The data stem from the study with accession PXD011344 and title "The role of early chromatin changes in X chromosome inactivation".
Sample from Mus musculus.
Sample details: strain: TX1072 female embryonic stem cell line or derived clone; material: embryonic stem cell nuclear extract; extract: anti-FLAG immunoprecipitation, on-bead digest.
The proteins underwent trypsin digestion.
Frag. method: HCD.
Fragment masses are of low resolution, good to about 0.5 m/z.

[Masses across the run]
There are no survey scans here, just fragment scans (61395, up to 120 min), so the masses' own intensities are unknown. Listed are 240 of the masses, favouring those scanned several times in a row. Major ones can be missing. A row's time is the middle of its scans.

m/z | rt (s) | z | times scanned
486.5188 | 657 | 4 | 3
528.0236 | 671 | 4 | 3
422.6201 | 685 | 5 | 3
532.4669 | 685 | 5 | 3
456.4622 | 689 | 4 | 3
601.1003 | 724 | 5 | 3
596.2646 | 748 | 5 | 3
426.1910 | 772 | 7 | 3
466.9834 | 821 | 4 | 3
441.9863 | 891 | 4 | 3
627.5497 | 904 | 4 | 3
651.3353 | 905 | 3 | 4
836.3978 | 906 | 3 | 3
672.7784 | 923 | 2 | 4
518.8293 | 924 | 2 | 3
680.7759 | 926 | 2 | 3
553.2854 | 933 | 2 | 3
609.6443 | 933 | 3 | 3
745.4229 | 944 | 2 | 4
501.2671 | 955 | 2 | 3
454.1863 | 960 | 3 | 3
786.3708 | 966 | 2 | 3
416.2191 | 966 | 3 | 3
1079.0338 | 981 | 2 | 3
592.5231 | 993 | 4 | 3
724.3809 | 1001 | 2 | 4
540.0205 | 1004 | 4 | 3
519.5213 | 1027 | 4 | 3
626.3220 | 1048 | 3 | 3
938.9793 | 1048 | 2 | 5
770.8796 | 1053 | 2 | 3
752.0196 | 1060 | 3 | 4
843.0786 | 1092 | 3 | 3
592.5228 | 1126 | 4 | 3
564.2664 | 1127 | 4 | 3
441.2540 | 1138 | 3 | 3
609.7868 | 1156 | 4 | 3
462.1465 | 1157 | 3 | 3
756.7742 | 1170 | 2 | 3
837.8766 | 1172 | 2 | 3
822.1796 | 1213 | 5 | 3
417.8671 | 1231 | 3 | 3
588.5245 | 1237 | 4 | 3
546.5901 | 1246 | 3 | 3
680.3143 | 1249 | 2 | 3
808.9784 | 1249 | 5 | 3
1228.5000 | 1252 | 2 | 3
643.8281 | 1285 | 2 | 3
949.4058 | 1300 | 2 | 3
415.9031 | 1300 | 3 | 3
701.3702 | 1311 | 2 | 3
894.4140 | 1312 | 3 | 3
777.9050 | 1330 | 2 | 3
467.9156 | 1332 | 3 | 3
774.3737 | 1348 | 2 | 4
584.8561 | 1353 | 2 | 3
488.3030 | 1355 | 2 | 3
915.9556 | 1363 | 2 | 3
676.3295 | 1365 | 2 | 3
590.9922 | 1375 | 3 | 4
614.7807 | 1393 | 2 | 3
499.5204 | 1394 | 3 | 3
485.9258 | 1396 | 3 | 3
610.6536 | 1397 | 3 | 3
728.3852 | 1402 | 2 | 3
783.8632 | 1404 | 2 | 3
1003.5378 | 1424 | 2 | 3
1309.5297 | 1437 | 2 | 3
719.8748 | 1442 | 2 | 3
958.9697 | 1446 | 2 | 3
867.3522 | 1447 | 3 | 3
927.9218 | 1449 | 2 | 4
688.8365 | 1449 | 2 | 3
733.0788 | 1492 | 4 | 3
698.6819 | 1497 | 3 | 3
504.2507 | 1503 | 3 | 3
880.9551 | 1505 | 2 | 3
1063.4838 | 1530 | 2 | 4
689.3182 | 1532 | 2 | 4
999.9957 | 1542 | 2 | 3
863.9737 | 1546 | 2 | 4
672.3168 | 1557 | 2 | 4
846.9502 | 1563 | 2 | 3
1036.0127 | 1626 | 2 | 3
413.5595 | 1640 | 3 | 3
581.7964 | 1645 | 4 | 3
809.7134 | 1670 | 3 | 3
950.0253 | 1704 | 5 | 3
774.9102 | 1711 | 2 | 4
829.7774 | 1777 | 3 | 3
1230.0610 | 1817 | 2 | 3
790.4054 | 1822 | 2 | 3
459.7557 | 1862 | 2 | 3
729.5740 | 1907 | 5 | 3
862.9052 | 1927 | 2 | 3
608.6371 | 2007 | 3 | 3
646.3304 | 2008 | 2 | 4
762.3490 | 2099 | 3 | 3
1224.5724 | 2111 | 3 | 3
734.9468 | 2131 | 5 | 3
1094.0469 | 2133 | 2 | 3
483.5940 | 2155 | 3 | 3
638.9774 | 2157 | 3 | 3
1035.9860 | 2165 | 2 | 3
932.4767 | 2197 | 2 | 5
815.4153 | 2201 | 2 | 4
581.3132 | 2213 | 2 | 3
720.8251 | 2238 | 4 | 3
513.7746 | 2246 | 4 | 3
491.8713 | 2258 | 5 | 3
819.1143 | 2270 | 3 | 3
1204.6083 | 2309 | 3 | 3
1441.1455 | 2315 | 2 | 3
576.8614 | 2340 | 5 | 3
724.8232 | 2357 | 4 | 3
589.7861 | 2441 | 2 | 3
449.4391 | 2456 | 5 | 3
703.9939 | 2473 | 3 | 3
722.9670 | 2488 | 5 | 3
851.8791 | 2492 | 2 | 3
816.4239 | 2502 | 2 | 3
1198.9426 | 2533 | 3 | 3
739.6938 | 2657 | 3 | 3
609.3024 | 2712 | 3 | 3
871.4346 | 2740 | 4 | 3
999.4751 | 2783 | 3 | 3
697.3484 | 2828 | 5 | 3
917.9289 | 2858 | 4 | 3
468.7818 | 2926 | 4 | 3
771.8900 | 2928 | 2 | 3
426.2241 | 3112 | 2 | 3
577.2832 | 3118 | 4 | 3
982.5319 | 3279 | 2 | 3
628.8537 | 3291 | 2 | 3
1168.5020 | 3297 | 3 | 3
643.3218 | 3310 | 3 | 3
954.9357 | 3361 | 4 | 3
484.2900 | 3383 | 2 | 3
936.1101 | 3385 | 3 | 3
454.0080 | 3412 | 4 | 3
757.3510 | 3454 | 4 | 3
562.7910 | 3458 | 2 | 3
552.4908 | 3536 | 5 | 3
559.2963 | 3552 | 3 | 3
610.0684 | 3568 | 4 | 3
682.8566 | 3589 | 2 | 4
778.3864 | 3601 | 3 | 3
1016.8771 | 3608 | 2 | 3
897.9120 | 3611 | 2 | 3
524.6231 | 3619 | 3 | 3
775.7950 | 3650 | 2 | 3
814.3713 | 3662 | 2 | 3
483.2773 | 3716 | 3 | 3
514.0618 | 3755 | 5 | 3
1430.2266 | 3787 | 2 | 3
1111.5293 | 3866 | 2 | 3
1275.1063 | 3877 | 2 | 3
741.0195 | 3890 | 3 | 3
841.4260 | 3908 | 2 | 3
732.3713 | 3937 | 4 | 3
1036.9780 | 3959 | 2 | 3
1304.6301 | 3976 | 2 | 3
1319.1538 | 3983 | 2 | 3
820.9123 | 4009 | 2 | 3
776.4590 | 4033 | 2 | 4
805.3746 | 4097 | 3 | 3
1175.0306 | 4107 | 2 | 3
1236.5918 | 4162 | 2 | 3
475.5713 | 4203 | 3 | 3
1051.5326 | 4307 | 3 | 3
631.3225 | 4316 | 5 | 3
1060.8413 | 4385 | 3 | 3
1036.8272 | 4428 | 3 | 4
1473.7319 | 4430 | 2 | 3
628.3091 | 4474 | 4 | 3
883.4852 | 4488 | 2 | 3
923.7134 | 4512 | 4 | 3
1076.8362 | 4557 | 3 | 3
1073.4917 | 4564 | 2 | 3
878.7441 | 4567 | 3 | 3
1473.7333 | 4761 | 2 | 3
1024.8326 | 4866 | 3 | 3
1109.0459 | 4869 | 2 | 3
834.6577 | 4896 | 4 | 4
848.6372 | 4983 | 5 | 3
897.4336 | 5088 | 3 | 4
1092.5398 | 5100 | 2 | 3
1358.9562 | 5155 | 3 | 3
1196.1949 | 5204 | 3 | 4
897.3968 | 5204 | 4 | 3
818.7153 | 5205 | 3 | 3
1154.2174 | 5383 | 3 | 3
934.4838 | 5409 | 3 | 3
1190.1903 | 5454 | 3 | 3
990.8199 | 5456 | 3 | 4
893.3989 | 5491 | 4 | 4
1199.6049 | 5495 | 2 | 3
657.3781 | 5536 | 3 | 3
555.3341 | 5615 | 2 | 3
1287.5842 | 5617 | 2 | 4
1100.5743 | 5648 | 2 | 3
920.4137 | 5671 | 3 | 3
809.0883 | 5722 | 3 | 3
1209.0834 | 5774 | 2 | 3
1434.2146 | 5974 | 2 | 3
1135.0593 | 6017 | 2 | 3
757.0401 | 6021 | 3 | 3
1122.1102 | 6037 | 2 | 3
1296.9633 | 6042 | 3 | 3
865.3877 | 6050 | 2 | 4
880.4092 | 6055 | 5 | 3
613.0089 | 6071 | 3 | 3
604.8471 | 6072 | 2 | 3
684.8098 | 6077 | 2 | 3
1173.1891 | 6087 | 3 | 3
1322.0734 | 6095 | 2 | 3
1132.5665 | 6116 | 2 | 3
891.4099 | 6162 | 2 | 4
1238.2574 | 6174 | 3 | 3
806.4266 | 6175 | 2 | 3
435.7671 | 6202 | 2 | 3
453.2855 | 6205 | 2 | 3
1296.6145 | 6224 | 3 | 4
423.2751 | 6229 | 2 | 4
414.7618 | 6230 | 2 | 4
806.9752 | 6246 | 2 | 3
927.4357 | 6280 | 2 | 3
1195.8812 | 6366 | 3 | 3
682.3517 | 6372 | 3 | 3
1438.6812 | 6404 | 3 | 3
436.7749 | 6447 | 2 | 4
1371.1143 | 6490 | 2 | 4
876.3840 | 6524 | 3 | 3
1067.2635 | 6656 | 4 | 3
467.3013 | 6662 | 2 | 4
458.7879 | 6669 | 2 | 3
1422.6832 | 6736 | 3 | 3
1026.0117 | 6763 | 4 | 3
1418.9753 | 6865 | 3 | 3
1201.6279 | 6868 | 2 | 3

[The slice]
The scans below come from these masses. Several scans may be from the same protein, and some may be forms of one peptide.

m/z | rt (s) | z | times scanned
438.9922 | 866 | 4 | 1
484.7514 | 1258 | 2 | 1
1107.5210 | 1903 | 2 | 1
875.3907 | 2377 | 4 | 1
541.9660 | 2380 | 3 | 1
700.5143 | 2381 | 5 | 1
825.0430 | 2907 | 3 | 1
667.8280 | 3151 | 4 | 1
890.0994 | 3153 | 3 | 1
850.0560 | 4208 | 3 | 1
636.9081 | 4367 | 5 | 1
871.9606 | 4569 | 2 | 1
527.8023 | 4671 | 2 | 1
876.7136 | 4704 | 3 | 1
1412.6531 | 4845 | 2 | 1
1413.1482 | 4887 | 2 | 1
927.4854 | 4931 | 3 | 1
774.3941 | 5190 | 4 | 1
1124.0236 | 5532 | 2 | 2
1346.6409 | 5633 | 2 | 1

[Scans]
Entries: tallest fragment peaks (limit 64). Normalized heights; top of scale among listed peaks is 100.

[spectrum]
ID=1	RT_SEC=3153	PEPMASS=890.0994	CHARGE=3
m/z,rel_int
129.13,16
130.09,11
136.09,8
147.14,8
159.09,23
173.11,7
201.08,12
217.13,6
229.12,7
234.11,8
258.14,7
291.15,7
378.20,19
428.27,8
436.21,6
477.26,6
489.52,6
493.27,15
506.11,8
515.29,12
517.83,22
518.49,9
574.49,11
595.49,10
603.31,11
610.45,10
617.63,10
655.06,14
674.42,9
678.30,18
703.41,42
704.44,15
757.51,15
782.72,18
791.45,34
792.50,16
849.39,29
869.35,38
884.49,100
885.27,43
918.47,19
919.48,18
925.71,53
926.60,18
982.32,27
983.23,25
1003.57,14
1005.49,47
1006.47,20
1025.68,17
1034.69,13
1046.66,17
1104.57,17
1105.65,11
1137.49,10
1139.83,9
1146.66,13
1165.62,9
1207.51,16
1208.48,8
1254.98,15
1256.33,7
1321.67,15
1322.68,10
Sequence: TRQEYLKDLAENCVSNTPIDSSGK, almost certain
Protein: Signal-induced proliferation-associated 1-like protein 3 (Sipa1l3, G3X9J0)
Fragment assignments: y1 147.14, y3 291.15, y4 378.20, y5 493.27, y7 703.41, y9 918.47, y10 1005.49, y11 1104.57, y12 1207.51, y13 1321.67, b2 258.14, b4 515.29, b5 678.30, b6 791.45, b8++ 517.83, b9++ 574.49, b11++ 674.42, y1-H2O 129.13, y12-H2O++ 595.49, precursor-H2O+++ 884.49, imm Y 136.09, y7 M+1 704.44, b6 M+1 792.50, y10 M+1 1006.47, y11 M+1 1105.65, y12 M+1 1208.48, y13 M+1 1322.68

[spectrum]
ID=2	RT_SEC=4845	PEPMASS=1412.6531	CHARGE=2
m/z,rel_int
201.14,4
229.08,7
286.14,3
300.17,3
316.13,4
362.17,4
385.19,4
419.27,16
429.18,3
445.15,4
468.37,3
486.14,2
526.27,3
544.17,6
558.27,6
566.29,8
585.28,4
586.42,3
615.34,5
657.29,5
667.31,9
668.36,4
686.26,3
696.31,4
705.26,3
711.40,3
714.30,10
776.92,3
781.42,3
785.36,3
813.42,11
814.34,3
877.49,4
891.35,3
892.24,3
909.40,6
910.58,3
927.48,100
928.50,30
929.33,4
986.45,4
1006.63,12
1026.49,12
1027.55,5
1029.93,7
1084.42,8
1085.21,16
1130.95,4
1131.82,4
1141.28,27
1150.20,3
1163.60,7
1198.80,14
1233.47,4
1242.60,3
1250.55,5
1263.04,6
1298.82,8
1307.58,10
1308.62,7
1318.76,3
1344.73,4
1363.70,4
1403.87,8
Sequence: VEAEDLGVYYCFQGSHVPYTFGGGTK, almost certain
Protein: a variant or close relative of IgE L chain kappa (A0A0D5ZY64)
Fragment assignments: y4 362.17, y5 419.27, y6 566.29, y7 667.31, y9 927.48, y10 1026.49, y11 1163.60, y12 1250.55, y13 1307.58, y18++ 1006.63, y21++ 1141.28, y22++ 1198.80, y23++ 1263.04, y24++ 1298.82, b2 229.08, b3 300.17, b4 429.18, b5 544.17, b6 657.29, b7 714.30, b8 813.42, b11 1242.60, y9-H2O 909.40, b5-H2O 526.27, b7-H2O 696.31, a2 201.14, a7 686.26, a8 785.36, y7 M+1 668.36, b8 M+1 814.34, y9-H2O M+1 910.58, y9 M+1 928.50, y10 M+1 1027.55, y13 M+1 1308.62

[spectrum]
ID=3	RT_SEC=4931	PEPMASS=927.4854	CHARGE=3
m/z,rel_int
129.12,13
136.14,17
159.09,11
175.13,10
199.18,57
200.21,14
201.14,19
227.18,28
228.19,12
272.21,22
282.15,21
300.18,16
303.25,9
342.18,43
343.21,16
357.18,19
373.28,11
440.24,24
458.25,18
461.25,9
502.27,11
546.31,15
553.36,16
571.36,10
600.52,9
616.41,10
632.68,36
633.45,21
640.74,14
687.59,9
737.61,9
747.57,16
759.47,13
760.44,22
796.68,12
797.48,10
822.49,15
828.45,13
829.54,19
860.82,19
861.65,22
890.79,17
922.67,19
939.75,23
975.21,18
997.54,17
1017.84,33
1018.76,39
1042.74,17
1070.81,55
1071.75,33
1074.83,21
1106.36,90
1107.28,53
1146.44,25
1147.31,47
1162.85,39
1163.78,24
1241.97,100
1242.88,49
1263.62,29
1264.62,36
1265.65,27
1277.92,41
Sequence: LLDFGSLSNLQVTQPTVGM(ox)N(deam)FKTPR, more likely than not; LLDFGSLSNLQVTQ(deam)PTVGM(ox)NFKTPR, less likely
Protein: Small ribosomal subunit protein eS17 (Rps17, P63276), if the peptide is right
Fragment assignments, assuming the first: y1 175.13, y2 272.21, y3 373.28, y11 1264.62, y13++ 747.57, y15++ 860.82, y18++ 1017.84, y19++ 1074.83, y21++ 1146.44, y23++ 1277.92, b2 227.18, b3 342.18, b5 546.31, a2 199.18, a4 461.25, y11 M+1 1265.65

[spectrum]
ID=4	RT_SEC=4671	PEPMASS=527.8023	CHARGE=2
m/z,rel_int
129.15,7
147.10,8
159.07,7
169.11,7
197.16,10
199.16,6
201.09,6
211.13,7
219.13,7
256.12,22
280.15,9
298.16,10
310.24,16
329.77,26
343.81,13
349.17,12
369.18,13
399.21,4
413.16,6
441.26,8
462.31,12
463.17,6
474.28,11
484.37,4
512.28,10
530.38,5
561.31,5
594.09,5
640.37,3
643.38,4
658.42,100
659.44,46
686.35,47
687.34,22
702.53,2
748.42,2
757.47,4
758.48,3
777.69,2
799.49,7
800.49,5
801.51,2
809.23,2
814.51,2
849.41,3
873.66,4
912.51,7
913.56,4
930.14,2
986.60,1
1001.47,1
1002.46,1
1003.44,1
Sequence: (pyro)-QSVVPVIMAK, almost certain
Protein: ESF1 homolog (Esf1, Q3V1V3)
Fragment assignments: y1 147.10, y3 349.17, y4 462.31, y5 561.31, y6 658.42, y6++ 329.77, y7 757.47, b2 199.16, b3 298.16, y1-H2O 129.15, y2-NH3 201.09, y6-H2O 640.37, b3-H2O 280.15, a4 369.18, y6 M+1 659.44

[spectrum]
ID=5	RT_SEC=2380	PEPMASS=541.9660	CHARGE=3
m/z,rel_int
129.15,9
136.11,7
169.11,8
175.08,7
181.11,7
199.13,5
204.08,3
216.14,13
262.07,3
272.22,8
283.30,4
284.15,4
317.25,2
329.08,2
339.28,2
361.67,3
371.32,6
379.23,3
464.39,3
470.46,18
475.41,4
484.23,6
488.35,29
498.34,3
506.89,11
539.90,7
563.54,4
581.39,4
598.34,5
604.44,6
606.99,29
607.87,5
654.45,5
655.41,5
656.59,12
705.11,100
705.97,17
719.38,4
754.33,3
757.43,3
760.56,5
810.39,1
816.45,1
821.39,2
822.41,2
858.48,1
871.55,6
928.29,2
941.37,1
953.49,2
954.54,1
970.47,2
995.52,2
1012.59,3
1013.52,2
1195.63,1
Sequence: SQPVSLPEELNRVR, almost certain
Protein: RNA polymerase-associated protein RTF1 homolog (Rtf1, A2AQ19)
Fragment assignments: y1 175.08, y8 1012.59, y8++ 506.89, y9++ 563.54, y10++ 606.99, y11++ 656.59, y12++ 705.11, y12+++ 470.46, b2 216.14, b9++ 484.23, y8-NH3 995.52, b2-NH3 199.13, b9-H2O++ 475.41, y8 M+1 1013.52

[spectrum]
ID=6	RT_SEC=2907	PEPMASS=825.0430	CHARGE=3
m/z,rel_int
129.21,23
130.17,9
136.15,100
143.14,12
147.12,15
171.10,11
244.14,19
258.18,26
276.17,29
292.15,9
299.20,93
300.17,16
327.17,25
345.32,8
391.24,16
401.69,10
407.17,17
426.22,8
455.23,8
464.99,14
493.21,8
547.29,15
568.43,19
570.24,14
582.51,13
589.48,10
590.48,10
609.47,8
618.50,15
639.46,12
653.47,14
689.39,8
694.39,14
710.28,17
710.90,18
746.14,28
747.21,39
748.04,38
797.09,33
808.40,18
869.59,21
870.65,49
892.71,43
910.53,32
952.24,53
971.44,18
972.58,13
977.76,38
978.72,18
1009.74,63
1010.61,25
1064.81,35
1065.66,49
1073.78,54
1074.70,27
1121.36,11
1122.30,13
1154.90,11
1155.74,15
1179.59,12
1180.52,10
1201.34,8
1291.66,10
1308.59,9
Sequence: YYQDYFVGKEHANYFGVDEK selected as M+1, almost certain
Protein: Signal-induced proliferation-associated 1-like protein 3 (Sipa1l3, G3X9J0)
Fragment assignments: y1 147.12, y2 276.17, y3 391.24, y5 547.29, y6 694.39, y8 971.44, y10 1179.59, y10++ 590.48, y11 1308.59, y13++ 747.21, y14++ 797.09, y15++ 870.65, y16++ 952.24, y17++ 1009.74, y18++ 1073.78, b2 327.17, b3 455.23, b4 570.24, b13++ 808.40, y2-H2O 258.18, a2 299.20, imm Y 136.15, y8 M+1 972.58, y10 M+1 1180.52

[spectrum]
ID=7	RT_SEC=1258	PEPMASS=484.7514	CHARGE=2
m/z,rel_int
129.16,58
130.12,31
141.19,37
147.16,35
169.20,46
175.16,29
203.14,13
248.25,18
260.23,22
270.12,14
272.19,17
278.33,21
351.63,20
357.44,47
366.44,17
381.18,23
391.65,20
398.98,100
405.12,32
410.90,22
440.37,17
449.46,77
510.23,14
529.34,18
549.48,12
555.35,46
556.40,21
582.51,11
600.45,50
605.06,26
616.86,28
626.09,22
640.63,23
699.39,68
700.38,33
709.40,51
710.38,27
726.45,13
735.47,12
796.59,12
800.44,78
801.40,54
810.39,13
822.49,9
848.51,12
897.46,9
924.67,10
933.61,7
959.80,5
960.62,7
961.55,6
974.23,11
Sequence: APTGSPWPR, almost certain
Protein: RAB34, member RAS oncogene family (Rab34, A0A140LIX7)
Fragment assignments: y1 175.16, y2 272.19, y4 555.35, y4++ 278.33, y6 699.39, y7 800.44, y8 897.46, y8++ 449.46, b2 169.20, b3 270.12, a2 141.19, y3-H2O or y8-H2O++ 440.37, y4 M+1 556.40, y6 M+1 700.38

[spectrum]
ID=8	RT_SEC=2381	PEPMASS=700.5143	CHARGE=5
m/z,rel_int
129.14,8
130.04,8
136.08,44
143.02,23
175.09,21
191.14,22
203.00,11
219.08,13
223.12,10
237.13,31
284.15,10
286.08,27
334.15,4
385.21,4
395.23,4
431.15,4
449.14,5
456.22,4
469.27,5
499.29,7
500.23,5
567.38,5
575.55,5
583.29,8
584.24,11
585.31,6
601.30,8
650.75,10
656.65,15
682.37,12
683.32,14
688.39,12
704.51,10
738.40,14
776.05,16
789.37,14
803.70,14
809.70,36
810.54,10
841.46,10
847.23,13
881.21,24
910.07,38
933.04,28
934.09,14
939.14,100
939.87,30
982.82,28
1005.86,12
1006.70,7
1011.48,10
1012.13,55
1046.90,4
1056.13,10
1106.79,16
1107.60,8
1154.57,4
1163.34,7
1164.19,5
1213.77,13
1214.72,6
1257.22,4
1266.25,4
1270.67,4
Sequence: DSTYSMSSTLTLTKDEYERHNSYTCEATHK, almost certain
Protein: IgE L chain kappa (A0A0D5ZY64)
Fragment assignments: y2 284.15, y3 385.21, y4 456.22, y6 688.39, y7 789.37, y7++ 395.23, y17++ 1056.13, y17+++ 704.51, y18++ 1106.79, y19++ 1163.34, y19+++ 776.05, y20++ 1213.77, y20+++ 809.70, y21+++ 847.23, y23+++ 910.07, y24+++ 939.14, y26+++ 1011.48, b2 203.00, b16++ 881.21, y1-H2O 129.14, y5-H2O 567.38, b3-H2O 286.08, b4-H2O 449.14, a2 175.09, y25+++ or y16-H2O++ 982.82, imm Y 136.08

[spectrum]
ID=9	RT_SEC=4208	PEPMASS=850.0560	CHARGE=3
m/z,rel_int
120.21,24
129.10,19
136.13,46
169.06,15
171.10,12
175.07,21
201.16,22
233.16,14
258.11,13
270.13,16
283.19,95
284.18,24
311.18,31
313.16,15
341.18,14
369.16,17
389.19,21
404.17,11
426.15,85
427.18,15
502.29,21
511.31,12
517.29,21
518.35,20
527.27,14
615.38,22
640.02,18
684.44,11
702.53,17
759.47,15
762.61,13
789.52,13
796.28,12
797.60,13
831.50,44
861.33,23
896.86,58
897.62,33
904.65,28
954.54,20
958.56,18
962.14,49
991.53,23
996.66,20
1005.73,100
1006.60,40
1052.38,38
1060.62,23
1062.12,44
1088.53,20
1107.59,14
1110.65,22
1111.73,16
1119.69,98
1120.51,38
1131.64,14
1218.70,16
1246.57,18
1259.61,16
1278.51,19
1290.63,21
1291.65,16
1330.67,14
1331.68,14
Sequence: FYDLSDSDSDLSDEESKILNQK, almost certain
Protein: a variant or close relative of ESF1 homolog (Esf1, Q3V1V3)
Fragment assignments: y3 389.19, y4 502.29, y5 615.38, y9 1088.53, y11 1290.63, y12++ 702.53, y15++ 861.33, y16++ 904.65, y17++ 962.14, y18++ 1005.73, y19++ 1062.12, y20++ 1119.69, b2 311.18, b3 426.15, y1-H2O 129.10, y2-NH3 258.11, y20-H2O++ 1110.65, b17-H2O++ 958.56, a2 283.19, imm F 120.21, imm Y 136.13, b3 M+1 427.18, y11 M+1 1291.65

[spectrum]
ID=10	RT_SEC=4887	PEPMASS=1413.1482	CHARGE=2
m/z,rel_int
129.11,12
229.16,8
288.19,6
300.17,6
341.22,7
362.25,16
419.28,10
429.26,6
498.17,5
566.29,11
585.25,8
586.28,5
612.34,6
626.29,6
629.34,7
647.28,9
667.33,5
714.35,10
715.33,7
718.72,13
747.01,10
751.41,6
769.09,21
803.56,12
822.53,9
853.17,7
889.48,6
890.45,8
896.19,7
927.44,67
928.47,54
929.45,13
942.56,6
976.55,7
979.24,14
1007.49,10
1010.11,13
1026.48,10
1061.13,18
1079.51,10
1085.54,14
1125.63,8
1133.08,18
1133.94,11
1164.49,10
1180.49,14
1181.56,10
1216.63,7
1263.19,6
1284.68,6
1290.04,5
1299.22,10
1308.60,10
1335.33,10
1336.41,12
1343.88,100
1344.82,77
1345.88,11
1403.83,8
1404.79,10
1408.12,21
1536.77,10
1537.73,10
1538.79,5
Sequence: VEAEDLGVYYCFQGSHVPYTFGGGTK selected as M+1, more likely than not
Protein: a variant or close relative of IgE L chain kappa (A0A0D5ZY64), if the peptide is right
Fragment assignments: y4 362.25, y5 419.28, y6 566.29, y7 667.33, y9 927.44, y10 1026.48, y14++ 718.72, y23++ 1263.19, b2 229.16, b3 300.17, b4 429.26, b7 714.35, b9 976.55, b19++ 1079.51, y1-H2O 129.11, y3-NH3 288.19, a6 629.34, precursor-H2O++ 1403.83

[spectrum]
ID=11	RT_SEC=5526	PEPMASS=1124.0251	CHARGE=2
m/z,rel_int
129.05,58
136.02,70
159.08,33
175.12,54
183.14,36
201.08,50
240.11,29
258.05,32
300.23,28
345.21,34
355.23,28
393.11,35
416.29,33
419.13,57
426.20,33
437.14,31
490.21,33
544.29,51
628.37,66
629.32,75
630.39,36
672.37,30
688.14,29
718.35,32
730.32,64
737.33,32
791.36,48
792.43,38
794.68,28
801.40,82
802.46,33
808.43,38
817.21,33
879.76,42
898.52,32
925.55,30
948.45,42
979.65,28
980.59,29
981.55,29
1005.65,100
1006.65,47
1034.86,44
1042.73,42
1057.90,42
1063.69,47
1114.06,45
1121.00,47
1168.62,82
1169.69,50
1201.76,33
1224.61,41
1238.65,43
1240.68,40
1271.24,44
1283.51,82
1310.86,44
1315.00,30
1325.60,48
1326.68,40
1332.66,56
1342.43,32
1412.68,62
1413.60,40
Sequence: YDGTVAEVEDYGFAWQAGLR, almost certain
Protein: Signal-induced proliferation-associated 1-like protein 3 (Sipa1l3, G3X9J0)
Fragment assignments: y1 175.12, y3 345.21, y4 416.29, y5 544.29, y6 730.32, y7 801.40, y8 948.45, y9 1005.65, y10 1168.62, y11 1283.51, y12 1412.68, y19++ 1042.73, b4 437.14, b4-H2O 419.13, imm W 159.08, y7 M+1 802.46, y9 M+1 1006.65, y10 M+1 1169.69, y12 M+1 1413.60

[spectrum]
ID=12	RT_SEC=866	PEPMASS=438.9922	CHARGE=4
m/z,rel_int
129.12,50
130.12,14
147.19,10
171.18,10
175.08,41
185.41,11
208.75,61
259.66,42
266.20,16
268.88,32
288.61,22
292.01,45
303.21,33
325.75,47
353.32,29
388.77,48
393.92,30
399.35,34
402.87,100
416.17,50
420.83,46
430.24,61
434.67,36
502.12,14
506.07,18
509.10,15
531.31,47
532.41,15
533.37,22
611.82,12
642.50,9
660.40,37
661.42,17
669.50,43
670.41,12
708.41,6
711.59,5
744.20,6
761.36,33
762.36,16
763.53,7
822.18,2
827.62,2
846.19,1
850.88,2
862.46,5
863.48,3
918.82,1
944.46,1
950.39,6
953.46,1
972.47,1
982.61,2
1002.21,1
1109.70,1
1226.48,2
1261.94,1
Sequence: RGRPISHSTTEDLKR, almost certain
Protein: ESF1 homolog (Esf1, Q3V1V3)
Fragment assignments: y1 175.08, y2 303.21, y3 416.17, y3++ 208.75, y4 531.31, y4++ 266.20, y5 660.40, y6 761.36, y7 862.46, y14+++ 533.37, b3++ 185.41, b7++ 402.87, b7+++ 268.88, b11++ 611.82, b12++ 669.50, b7-H2O++ 393.92, a1 129.12, precursor-H2O++++ 434.67, y4 M+1 532.41, y5 M+1 661.42, y6 M+1 762.36, y7 M+1 863.48

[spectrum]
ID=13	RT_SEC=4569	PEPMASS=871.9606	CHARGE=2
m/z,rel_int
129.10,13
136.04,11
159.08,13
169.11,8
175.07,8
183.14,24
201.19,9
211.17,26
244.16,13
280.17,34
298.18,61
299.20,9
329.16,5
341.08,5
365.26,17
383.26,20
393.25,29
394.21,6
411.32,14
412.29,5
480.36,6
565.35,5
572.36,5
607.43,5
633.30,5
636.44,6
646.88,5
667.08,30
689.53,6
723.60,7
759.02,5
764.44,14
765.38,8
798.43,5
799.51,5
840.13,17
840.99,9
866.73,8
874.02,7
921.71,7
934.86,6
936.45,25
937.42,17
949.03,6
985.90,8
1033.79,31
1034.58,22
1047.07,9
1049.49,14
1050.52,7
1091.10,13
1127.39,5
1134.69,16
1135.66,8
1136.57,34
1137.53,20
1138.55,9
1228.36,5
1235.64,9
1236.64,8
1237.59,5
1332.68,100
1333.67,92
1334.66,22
Sequence: PLSLPVSLGDQASISCR, almost certain
Protein: IgE L chain kappa (A0A0D5ZY64)
Fragment assignments: y1 175.07, y3 365.26, y5 565.35, y6 636.44, y7 764.44, y9 936.45, y10 1049.49, y11 1136.57, y12 1235.64, y13 1332.68, y13++ 667.08, y14++ 723.60, b2 211.17, b3 298.18, b4 411.32, b6 607.43, b3-H2O 280.17, b4-H2O 393.25, a2 183.14, a4 383.26, a5 480.36, b4-H2O M+1 394.21, b4 M+1 412.29, y7 M+1 765.38, y9 M+1 937.42, y10 M+1 1050.52, y11 M+1 1137.53, y12 M+1 1236.64, y13 M+1 1333.67

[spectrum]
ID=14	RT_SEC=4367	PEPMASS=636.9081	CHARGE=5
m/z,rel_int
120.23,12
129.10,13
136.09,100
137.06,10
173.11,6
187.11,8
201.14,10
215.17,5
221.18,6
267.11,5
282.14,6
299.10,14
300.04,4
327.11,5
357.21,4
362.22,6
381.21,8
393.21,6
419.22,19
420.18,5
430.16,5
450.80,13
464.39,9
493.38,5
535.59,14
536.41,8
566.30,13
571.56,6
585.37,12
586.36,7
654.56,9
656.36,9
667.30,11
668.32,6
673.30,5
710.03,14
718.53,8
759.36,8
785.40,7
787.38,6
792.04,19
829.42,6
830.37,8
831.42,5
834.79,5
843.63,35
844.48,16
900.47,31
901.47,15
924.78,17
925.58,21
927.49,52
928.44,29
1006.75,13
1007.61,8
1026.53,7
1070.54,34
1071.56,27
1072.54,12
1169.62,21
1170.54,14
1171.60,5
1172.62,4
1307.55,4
Against scan 2, the neutral mass is about 356.21 Da heavier. Recurring here: scan 2's y4, y5, y6, y7, y9, y10, y13 and y18++. Shifted by that mass: scan 2's b2 to 585.37 (b5 here), b3 to 656.36 (b6 here), b4 to 785.40 (b7 here), b5 to 900.47 (b8 here), b7 to 1070.54 (b10 here).
Sequence: ISRVEAEDLGVYYCFQGSHVPYTFGGGTK, almost certain
Protein: a variant or close relative of IgE L chain kappa (A0A0D5ZY64)
Fragment assignments: y4 362.22, y5 419.22, y6 566.30, y7 667.30, y8 830.37, y9 927.49, y9++ 464.39, y10 1026.53, y13 1307.55, y13++ 654.56, y14++ 718.53, y15++ 792.04, y16++ 843.63, y17++ 924.78, y18++ 1006.75, b2 201.14, b3 357.21, b5 585.37, b6 656.36, b7 785.40, b7++ 393.21, b8 900.47, b8++ 450.80, b10 1070.54, b11 1169.62, y1-H2O 129.10, a2 173.11, imm F 120.23, imm Y 136.09, y5 M+1 420.18, y7 M+1 668.32, y8 M+1 831.42, b8 M+1 901.47, y9 M+1 928.44, b10 M+1 1071.56, b11 M+1 1170.54

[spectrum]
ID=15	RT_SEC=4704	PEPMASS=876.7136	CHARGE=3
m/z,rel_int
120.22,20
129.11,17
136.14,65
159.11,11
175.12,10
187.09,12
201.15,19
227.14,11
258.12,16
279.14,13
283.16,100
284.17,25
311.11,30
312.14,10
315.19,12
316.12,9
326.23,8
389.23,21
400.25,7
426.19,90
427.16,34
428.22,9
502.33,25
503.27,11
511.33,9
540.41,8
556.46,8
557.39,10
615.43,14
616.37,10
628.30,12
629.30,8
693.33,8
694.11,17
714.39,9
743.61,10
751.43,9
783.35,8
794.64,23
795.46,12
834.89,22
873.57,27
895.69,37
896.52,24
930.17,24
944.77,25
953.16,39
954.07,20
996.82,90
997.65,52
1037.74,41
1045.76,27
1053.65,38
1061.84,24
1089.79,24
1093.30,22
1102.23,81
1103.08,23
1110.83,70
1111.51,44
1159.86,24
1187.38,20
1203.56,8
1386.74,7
Relative to scan 9, the neutral mass is about 79.97 Da heavier. The peaks in common include scan 9's b2, b3, y3, y4 and y5. Moved by the same mass, divided by the ion's charge: that scan's y16++ to 944.77, y18++ to 1045.76, y19++ to 1102.23, y20++ to 1159.86.
Sequence: FYDLSDSDSDLS(ph)DEESKILNQK, about even; FYDLSDSDSDLSDEES(ph)KILNQK, less likely
Protein: a variant or close relative of ESF1 homolog (Esf1, Q3V1V3)
Fragment assignments, assuming the first: y3 389.23, y4 502.33, y5 615.43, y6 743.61, y10 1203.56, y16++ 944.77, y18++ 1045.76, y19++ 1102.23, y20++ 1159.86, b2 311.11, b3 426.19, y1-H2O 129.11, y2-NH3 258.12, y12-H3PO4++ 693.33, y14-H3PO4++ 794.64, y16-H3PO4++ 895.69, y17-H3PO4++ 953.16, y18-H3PO4++ 996.82, y20-H3PO4++ 1110.83, b19-H2O++ 1111.51, a2 283.16, a4 511.33, imm F 120.22, imm Y 136.14, b3 M+1 427.16, y4 M+1 503.27

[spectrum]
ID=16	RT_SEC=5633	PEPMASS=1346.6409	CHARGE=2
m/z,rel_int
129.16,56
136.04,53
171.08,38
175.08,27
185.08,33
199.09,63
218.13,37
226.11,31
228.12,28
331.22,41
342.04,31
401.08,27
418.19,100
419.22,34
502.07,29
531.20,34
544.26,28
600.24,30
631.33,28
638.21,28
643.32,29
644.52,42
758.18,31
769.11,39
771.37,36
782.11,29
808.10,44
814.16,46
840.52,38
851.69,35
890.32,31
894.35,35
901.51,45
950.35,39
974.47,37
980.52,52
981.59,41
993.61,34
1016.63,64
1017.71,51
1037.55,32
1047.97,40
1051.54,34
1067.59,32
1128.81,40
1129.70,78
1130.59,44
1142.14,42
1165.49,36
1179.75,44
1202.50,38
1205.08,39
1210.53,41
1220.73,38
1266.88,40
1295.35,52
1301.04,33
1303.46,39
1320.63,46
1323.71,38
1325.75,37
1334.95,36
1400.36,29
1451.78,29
Sequence: VVIDSDTEDSGSDENLDQELLSLAK, almost certain
Protein: RNA polymerase-associated protein RTF1 homolog (Rtf1, A2AQ19)
Fragment assignments: y2 218.13, y3 331.22, y4 418.19, y5 531.20, y6 644.52, y8 901.51, y9 1016.63, y10 1129.70, b2 199.09, b9 974.47, b13 1320.63, y1-H2O 129.16, y4-NH3 401.08, a2 171.08, y4 M+1 419.22, y9 M+1 1017.71, y10 M+1 1130.59

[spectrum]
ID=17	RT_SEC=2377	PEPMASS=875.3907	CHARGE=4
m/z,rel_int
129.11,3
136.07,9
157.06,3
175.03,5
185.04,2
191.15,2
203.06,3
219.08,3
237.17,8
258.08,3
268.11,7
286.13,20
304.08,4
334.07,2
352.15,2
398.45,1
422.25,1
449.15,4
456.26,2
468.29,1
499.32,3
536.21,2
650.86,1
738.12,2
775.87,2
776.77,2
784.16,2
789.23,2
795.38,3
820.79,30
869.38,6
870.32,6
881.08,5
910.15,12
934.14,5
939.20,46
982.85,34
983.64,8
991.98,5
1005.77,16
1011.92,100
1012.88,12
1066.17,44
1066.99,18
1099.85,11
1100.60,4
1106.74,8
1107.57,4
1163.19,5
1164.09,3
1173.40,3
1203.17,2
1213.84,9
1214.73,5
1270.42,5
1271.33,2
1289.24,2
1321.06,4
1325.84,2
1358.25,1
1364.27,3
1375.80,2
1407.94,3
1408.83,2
Same neutral mass as scan 8, in a different charge state and at about the same time. The peaks in common include that scan's y7, y18++, y19++, y19+++, y20++, y23+++, y24+++ and y26+++.
Sequence: DSTYSMSSTLTLTKDEYERHNSYTCEATHK, almost certain
Protein: IgE L chain kappa (A0A0D5ZY64)
Fragment assignments: y4 456.26, y7 789.23, y16++ 991.98, y18++ 1106.74, y18+++ 738.12, y19++ 1163.19, y19+++ 775.87, y20++ 1213.84, y23++ 1364.27, y23+++ 910.15, y24++ 1407.94, y24+++ 939.20, y25+++ 982.85, y26+++ 1011.92, y27+++ 1066.17, y28+++ 1099.85, b2 203.06, b3 304.08, b20++ 1173.40, b21+++ 820.79, y1-H2O 129.11, b2-H2O 185.04, b3-H2O 286.13, b4-H2O 449.15, a2 175.03, imm Y 136.07

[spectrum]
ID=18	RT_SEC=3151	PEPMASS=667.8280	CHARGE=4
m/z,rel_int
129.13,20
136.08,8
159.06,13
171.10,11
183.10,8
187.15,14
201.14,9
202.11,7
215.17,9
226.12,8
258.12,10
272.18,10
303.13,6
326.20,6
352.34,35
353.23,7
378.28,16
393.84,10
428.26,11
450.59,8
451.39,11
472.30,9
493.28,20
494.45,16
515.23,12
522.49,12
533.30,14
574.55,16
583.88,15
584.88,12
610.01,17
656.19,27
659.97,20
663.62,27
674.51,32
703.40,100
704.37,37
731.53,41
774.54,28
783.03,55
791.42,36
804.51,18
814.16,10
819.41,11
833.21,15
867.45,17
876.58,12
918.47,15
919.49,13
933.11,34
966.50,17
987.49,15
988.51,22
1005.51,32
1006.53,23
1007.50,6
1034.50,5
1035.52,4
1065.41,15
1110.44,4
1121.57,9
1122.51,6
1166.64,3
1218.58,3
The same neutral mass as scan 1, in a different charge state and at about the same time. Shared peaks include scan 1's b6, b9++, b11++, y4, y5, y7, y9 and y10.
Sequence: TRQEYLKDLAENCVSNTPIDSSGK, almost certain
Protein: Signal-induced proliferation-associated 1-like protein 3 (Sipa1l3, G3X9J0)
Fragment assignments: y4 378.28, y5 493.28, y7 703.40, y7++ 352.34, y8 804.51, y9 918.47, y10 1005.51, b4 515.23, b6 791.42, b8 1034.50, b9++ 574.55, b10 1218.58, b10++ 610.01, b11++ 674.51, b12++ 731.53, b13++ 783.03, b13+++ 522.49, b16++ 933.11, b17+++ 656.19, y1-H2O 129.13, y2-NH3 187.15, y10-NH3 988.51, b2 or b4++ 258.12, precursor-H2O++++ 663.62, imm Y 136.08, y7 M+1 704.37, y10 M+1 1006.53, b8 M+1 1035.52

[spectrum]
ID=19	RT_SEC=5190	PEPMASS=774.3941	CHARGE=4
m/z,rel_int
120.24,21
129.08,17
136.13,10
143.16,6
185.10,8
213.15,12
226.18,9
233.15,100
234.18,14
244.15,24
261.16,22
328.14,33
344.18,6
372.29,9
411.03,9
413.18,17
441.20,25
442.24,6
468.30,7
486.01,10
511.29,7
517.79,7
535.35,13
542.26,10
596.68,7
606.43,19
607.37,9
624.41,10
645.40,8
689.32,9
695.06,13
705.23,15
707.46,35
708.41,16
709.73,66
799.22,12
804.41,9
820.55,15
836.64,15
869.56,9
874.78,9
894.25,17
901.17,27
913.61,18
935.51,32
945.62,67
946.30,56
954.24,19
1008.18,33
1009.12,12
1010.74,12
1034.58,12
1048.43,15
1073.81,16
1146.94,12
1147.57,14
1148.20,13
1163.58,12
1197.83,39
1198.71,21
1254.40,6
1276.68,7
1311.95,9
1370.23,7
Sequence: FIPDDITFDDEPKDVALEVDLTAYKPK, almost certain
Protein: ESF1 homolog (Esf1, Q3V1V3)
Fragment assignments: y2 244.15, y3 372.29, y4 535.35, y5 606.43, y6 707.46, y7 820.55, y7++ 411.03, y8 935.51, y8++ 468.30, y9 1034.58, y9++ 517.79, y10 1163.58, y11 1276.68, y16++ 894.25, y16+++ 596.68, y19++ 1073.81, y20++ 1147.57, y21++ 1197.83, y22++ 1254.40, y23++ 1311.95, y25+++ 945.62, b2 261.16, y1-H2O 129.08, y2-H2O 226.18, b16-H2O++ 901.17, a2 233.15, y15-H2O++ or y22+++ 836.64, b15++ or y23+++ 874.78, imm Y 136.13, y5 M+1 607.37, y6 M+1 708.41

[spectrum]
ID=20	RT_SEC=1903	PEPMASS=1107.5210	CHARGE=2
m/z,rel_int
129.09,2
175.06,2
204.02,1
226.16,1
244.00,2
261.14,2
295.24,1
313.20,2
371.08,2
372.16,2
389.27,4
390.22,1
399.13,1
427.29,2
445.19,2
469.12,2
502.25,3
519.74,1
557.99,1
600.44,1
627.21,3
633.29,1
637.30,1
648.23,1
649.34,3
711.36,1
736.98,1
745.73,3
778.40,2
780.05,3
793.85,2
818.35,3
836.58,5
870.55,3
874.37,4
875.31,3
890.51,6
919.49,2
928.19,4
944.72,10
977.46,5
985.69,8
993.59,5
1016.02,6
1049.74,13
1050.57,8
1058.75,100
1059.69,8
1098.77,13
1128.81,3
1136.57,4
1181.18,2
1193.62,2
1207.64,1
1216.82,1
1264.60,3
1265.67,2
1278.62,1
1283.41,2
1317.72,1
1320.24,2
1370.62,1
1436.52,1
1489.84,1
Sequence: IDSEIS(ph)PKKDNEEFLQNK, almost certain
Protein: ESF1 homolog (Esf1, Q3V1V3)
Fragment assignments: y2 261.14, y3 389.27, y4 502.25, y5 649.34, y9 1136.57, y10 1264.60, y12++ 745.73, y16++ 993.59, b16++ 977.46, y1-H2O 129.09, y7-NH3 890.51, y13-H3PO4++ 780.05, y14-H3PO4++ 836.58, y16-H3PO4++ 944.72, b6-H3PO4 627.21, b17-H3PO4++ 985.69, precursor-H3PO4++ 1058.75, precursor-H2O++ 1098.77, y3 M+1 390.22, y10 M+1 1265.67

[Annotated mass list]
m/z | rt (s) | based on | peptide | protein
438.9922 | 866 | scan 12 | RGRPISHSTTEDLKR | Esf1
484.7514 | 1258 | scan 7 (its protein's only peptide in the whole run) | APTGSPWPR | Rab34 (rests on one peptide)
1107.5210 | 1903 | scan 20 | IDSEIS(ph)PKKDNEEFLQNK | Esf1
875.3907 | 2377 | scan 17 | DSTYSMSSTLTLTKDEYERHNSYTCEATHK | IgE L chain kappa (A0A0D5ZY64)
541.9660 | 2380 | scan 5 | SQPVSLPEELNRVR | Rtf1
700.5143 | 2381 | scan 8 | DSTYSMSSTLTLTKDEYERHNSYTCEATHK | IgE L chain kappa (A0A0D5ZY64)
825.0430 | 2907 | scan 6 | YYQDYFVGKEHANYFGVDEK selected as M+1 | Sipa1l3
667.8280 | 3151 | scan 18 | TRQEYLKDLAENCVSNTPIDSSGK | Sipa1l3
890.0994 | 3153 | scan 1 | TRQEYLKDLAENCVSNTPIDSSGK | Sipa1l3
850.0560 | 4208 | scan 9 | FYDLSDSDSDLSDEESKILNQK | a variant or close relative of Esf1
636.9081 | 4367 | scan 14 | ISRVEAEDLGVYYCFQGSHVPYTFGGGTK | a variant or close relative of IgE L chain kappa (A0A0D5ZY64)
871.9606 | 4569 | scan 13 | PLSLPVSLGDQASISCR | IgE L chain kappa (A0A0D5ZY64)
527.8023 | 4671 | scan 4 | (pyro)-QSVVPVIMAK | Esf1
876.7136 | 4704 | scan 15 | FYDLSDSDSDLS(ph)DEESKILNQK (site uncertain) | a variant or close relative of Esf1
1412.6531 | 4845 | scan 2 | VEAEDLGVYYCFQGSHVPYTFGGGTK | a variant or close relative of IgE L chain kappa (A0A0D5ZY64)
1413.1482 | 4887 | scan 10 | VEAEDLGVYYCFQGSHVPYTFGGGTK selected as M+1 (uncertain) | a variant or close relative of IgE L chain kappa (A0A0D5ZY64), if the peptide is right
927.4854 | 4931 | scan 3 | LLDFGSLSNLQVTQPTVGM(ox)N(deam)FKTPR (uncertain) | Rps17, if the peptide is right
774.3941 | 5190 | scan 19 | FIPDDITFDDEPKDVALEVDLTAYKPK | Esf1
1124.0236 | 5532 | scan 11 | YDGTVAEVEDYGFAWQAGLR | Sipa1l3
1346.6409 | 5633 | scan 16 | VVIDSDTEDSGSDENLDQELLSLAK | Rtf1

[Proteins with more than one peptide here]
- Scans 1, 6, 11 and 18: 3 peptides of Signal-induced proliferation-associated 1-like protein 3 (Sipa1l3, G3X9J0). These scans cover residues 497-516, 814-837 and 977-996 of its 1776 residues.
- Scans 2, 8, 13, 14 and 17: 4 peptides of IgE L chain kappa (A0A0D5ZY64) or of its close relatives. Scan 10 may belong here too.
- Scans 4, 9, 12, 15, 19 and 20: 5 peptides of ESF1 homolog (Esf1, Q3V1V3) or of its close relatives.
- Scans 5 and 16: 2 peptides of RNA polymerase-associated protein RTF1 homolog (Rtf1, A2AQ19). These scans cover residues 54-78 and 355-368 of its 715 residues.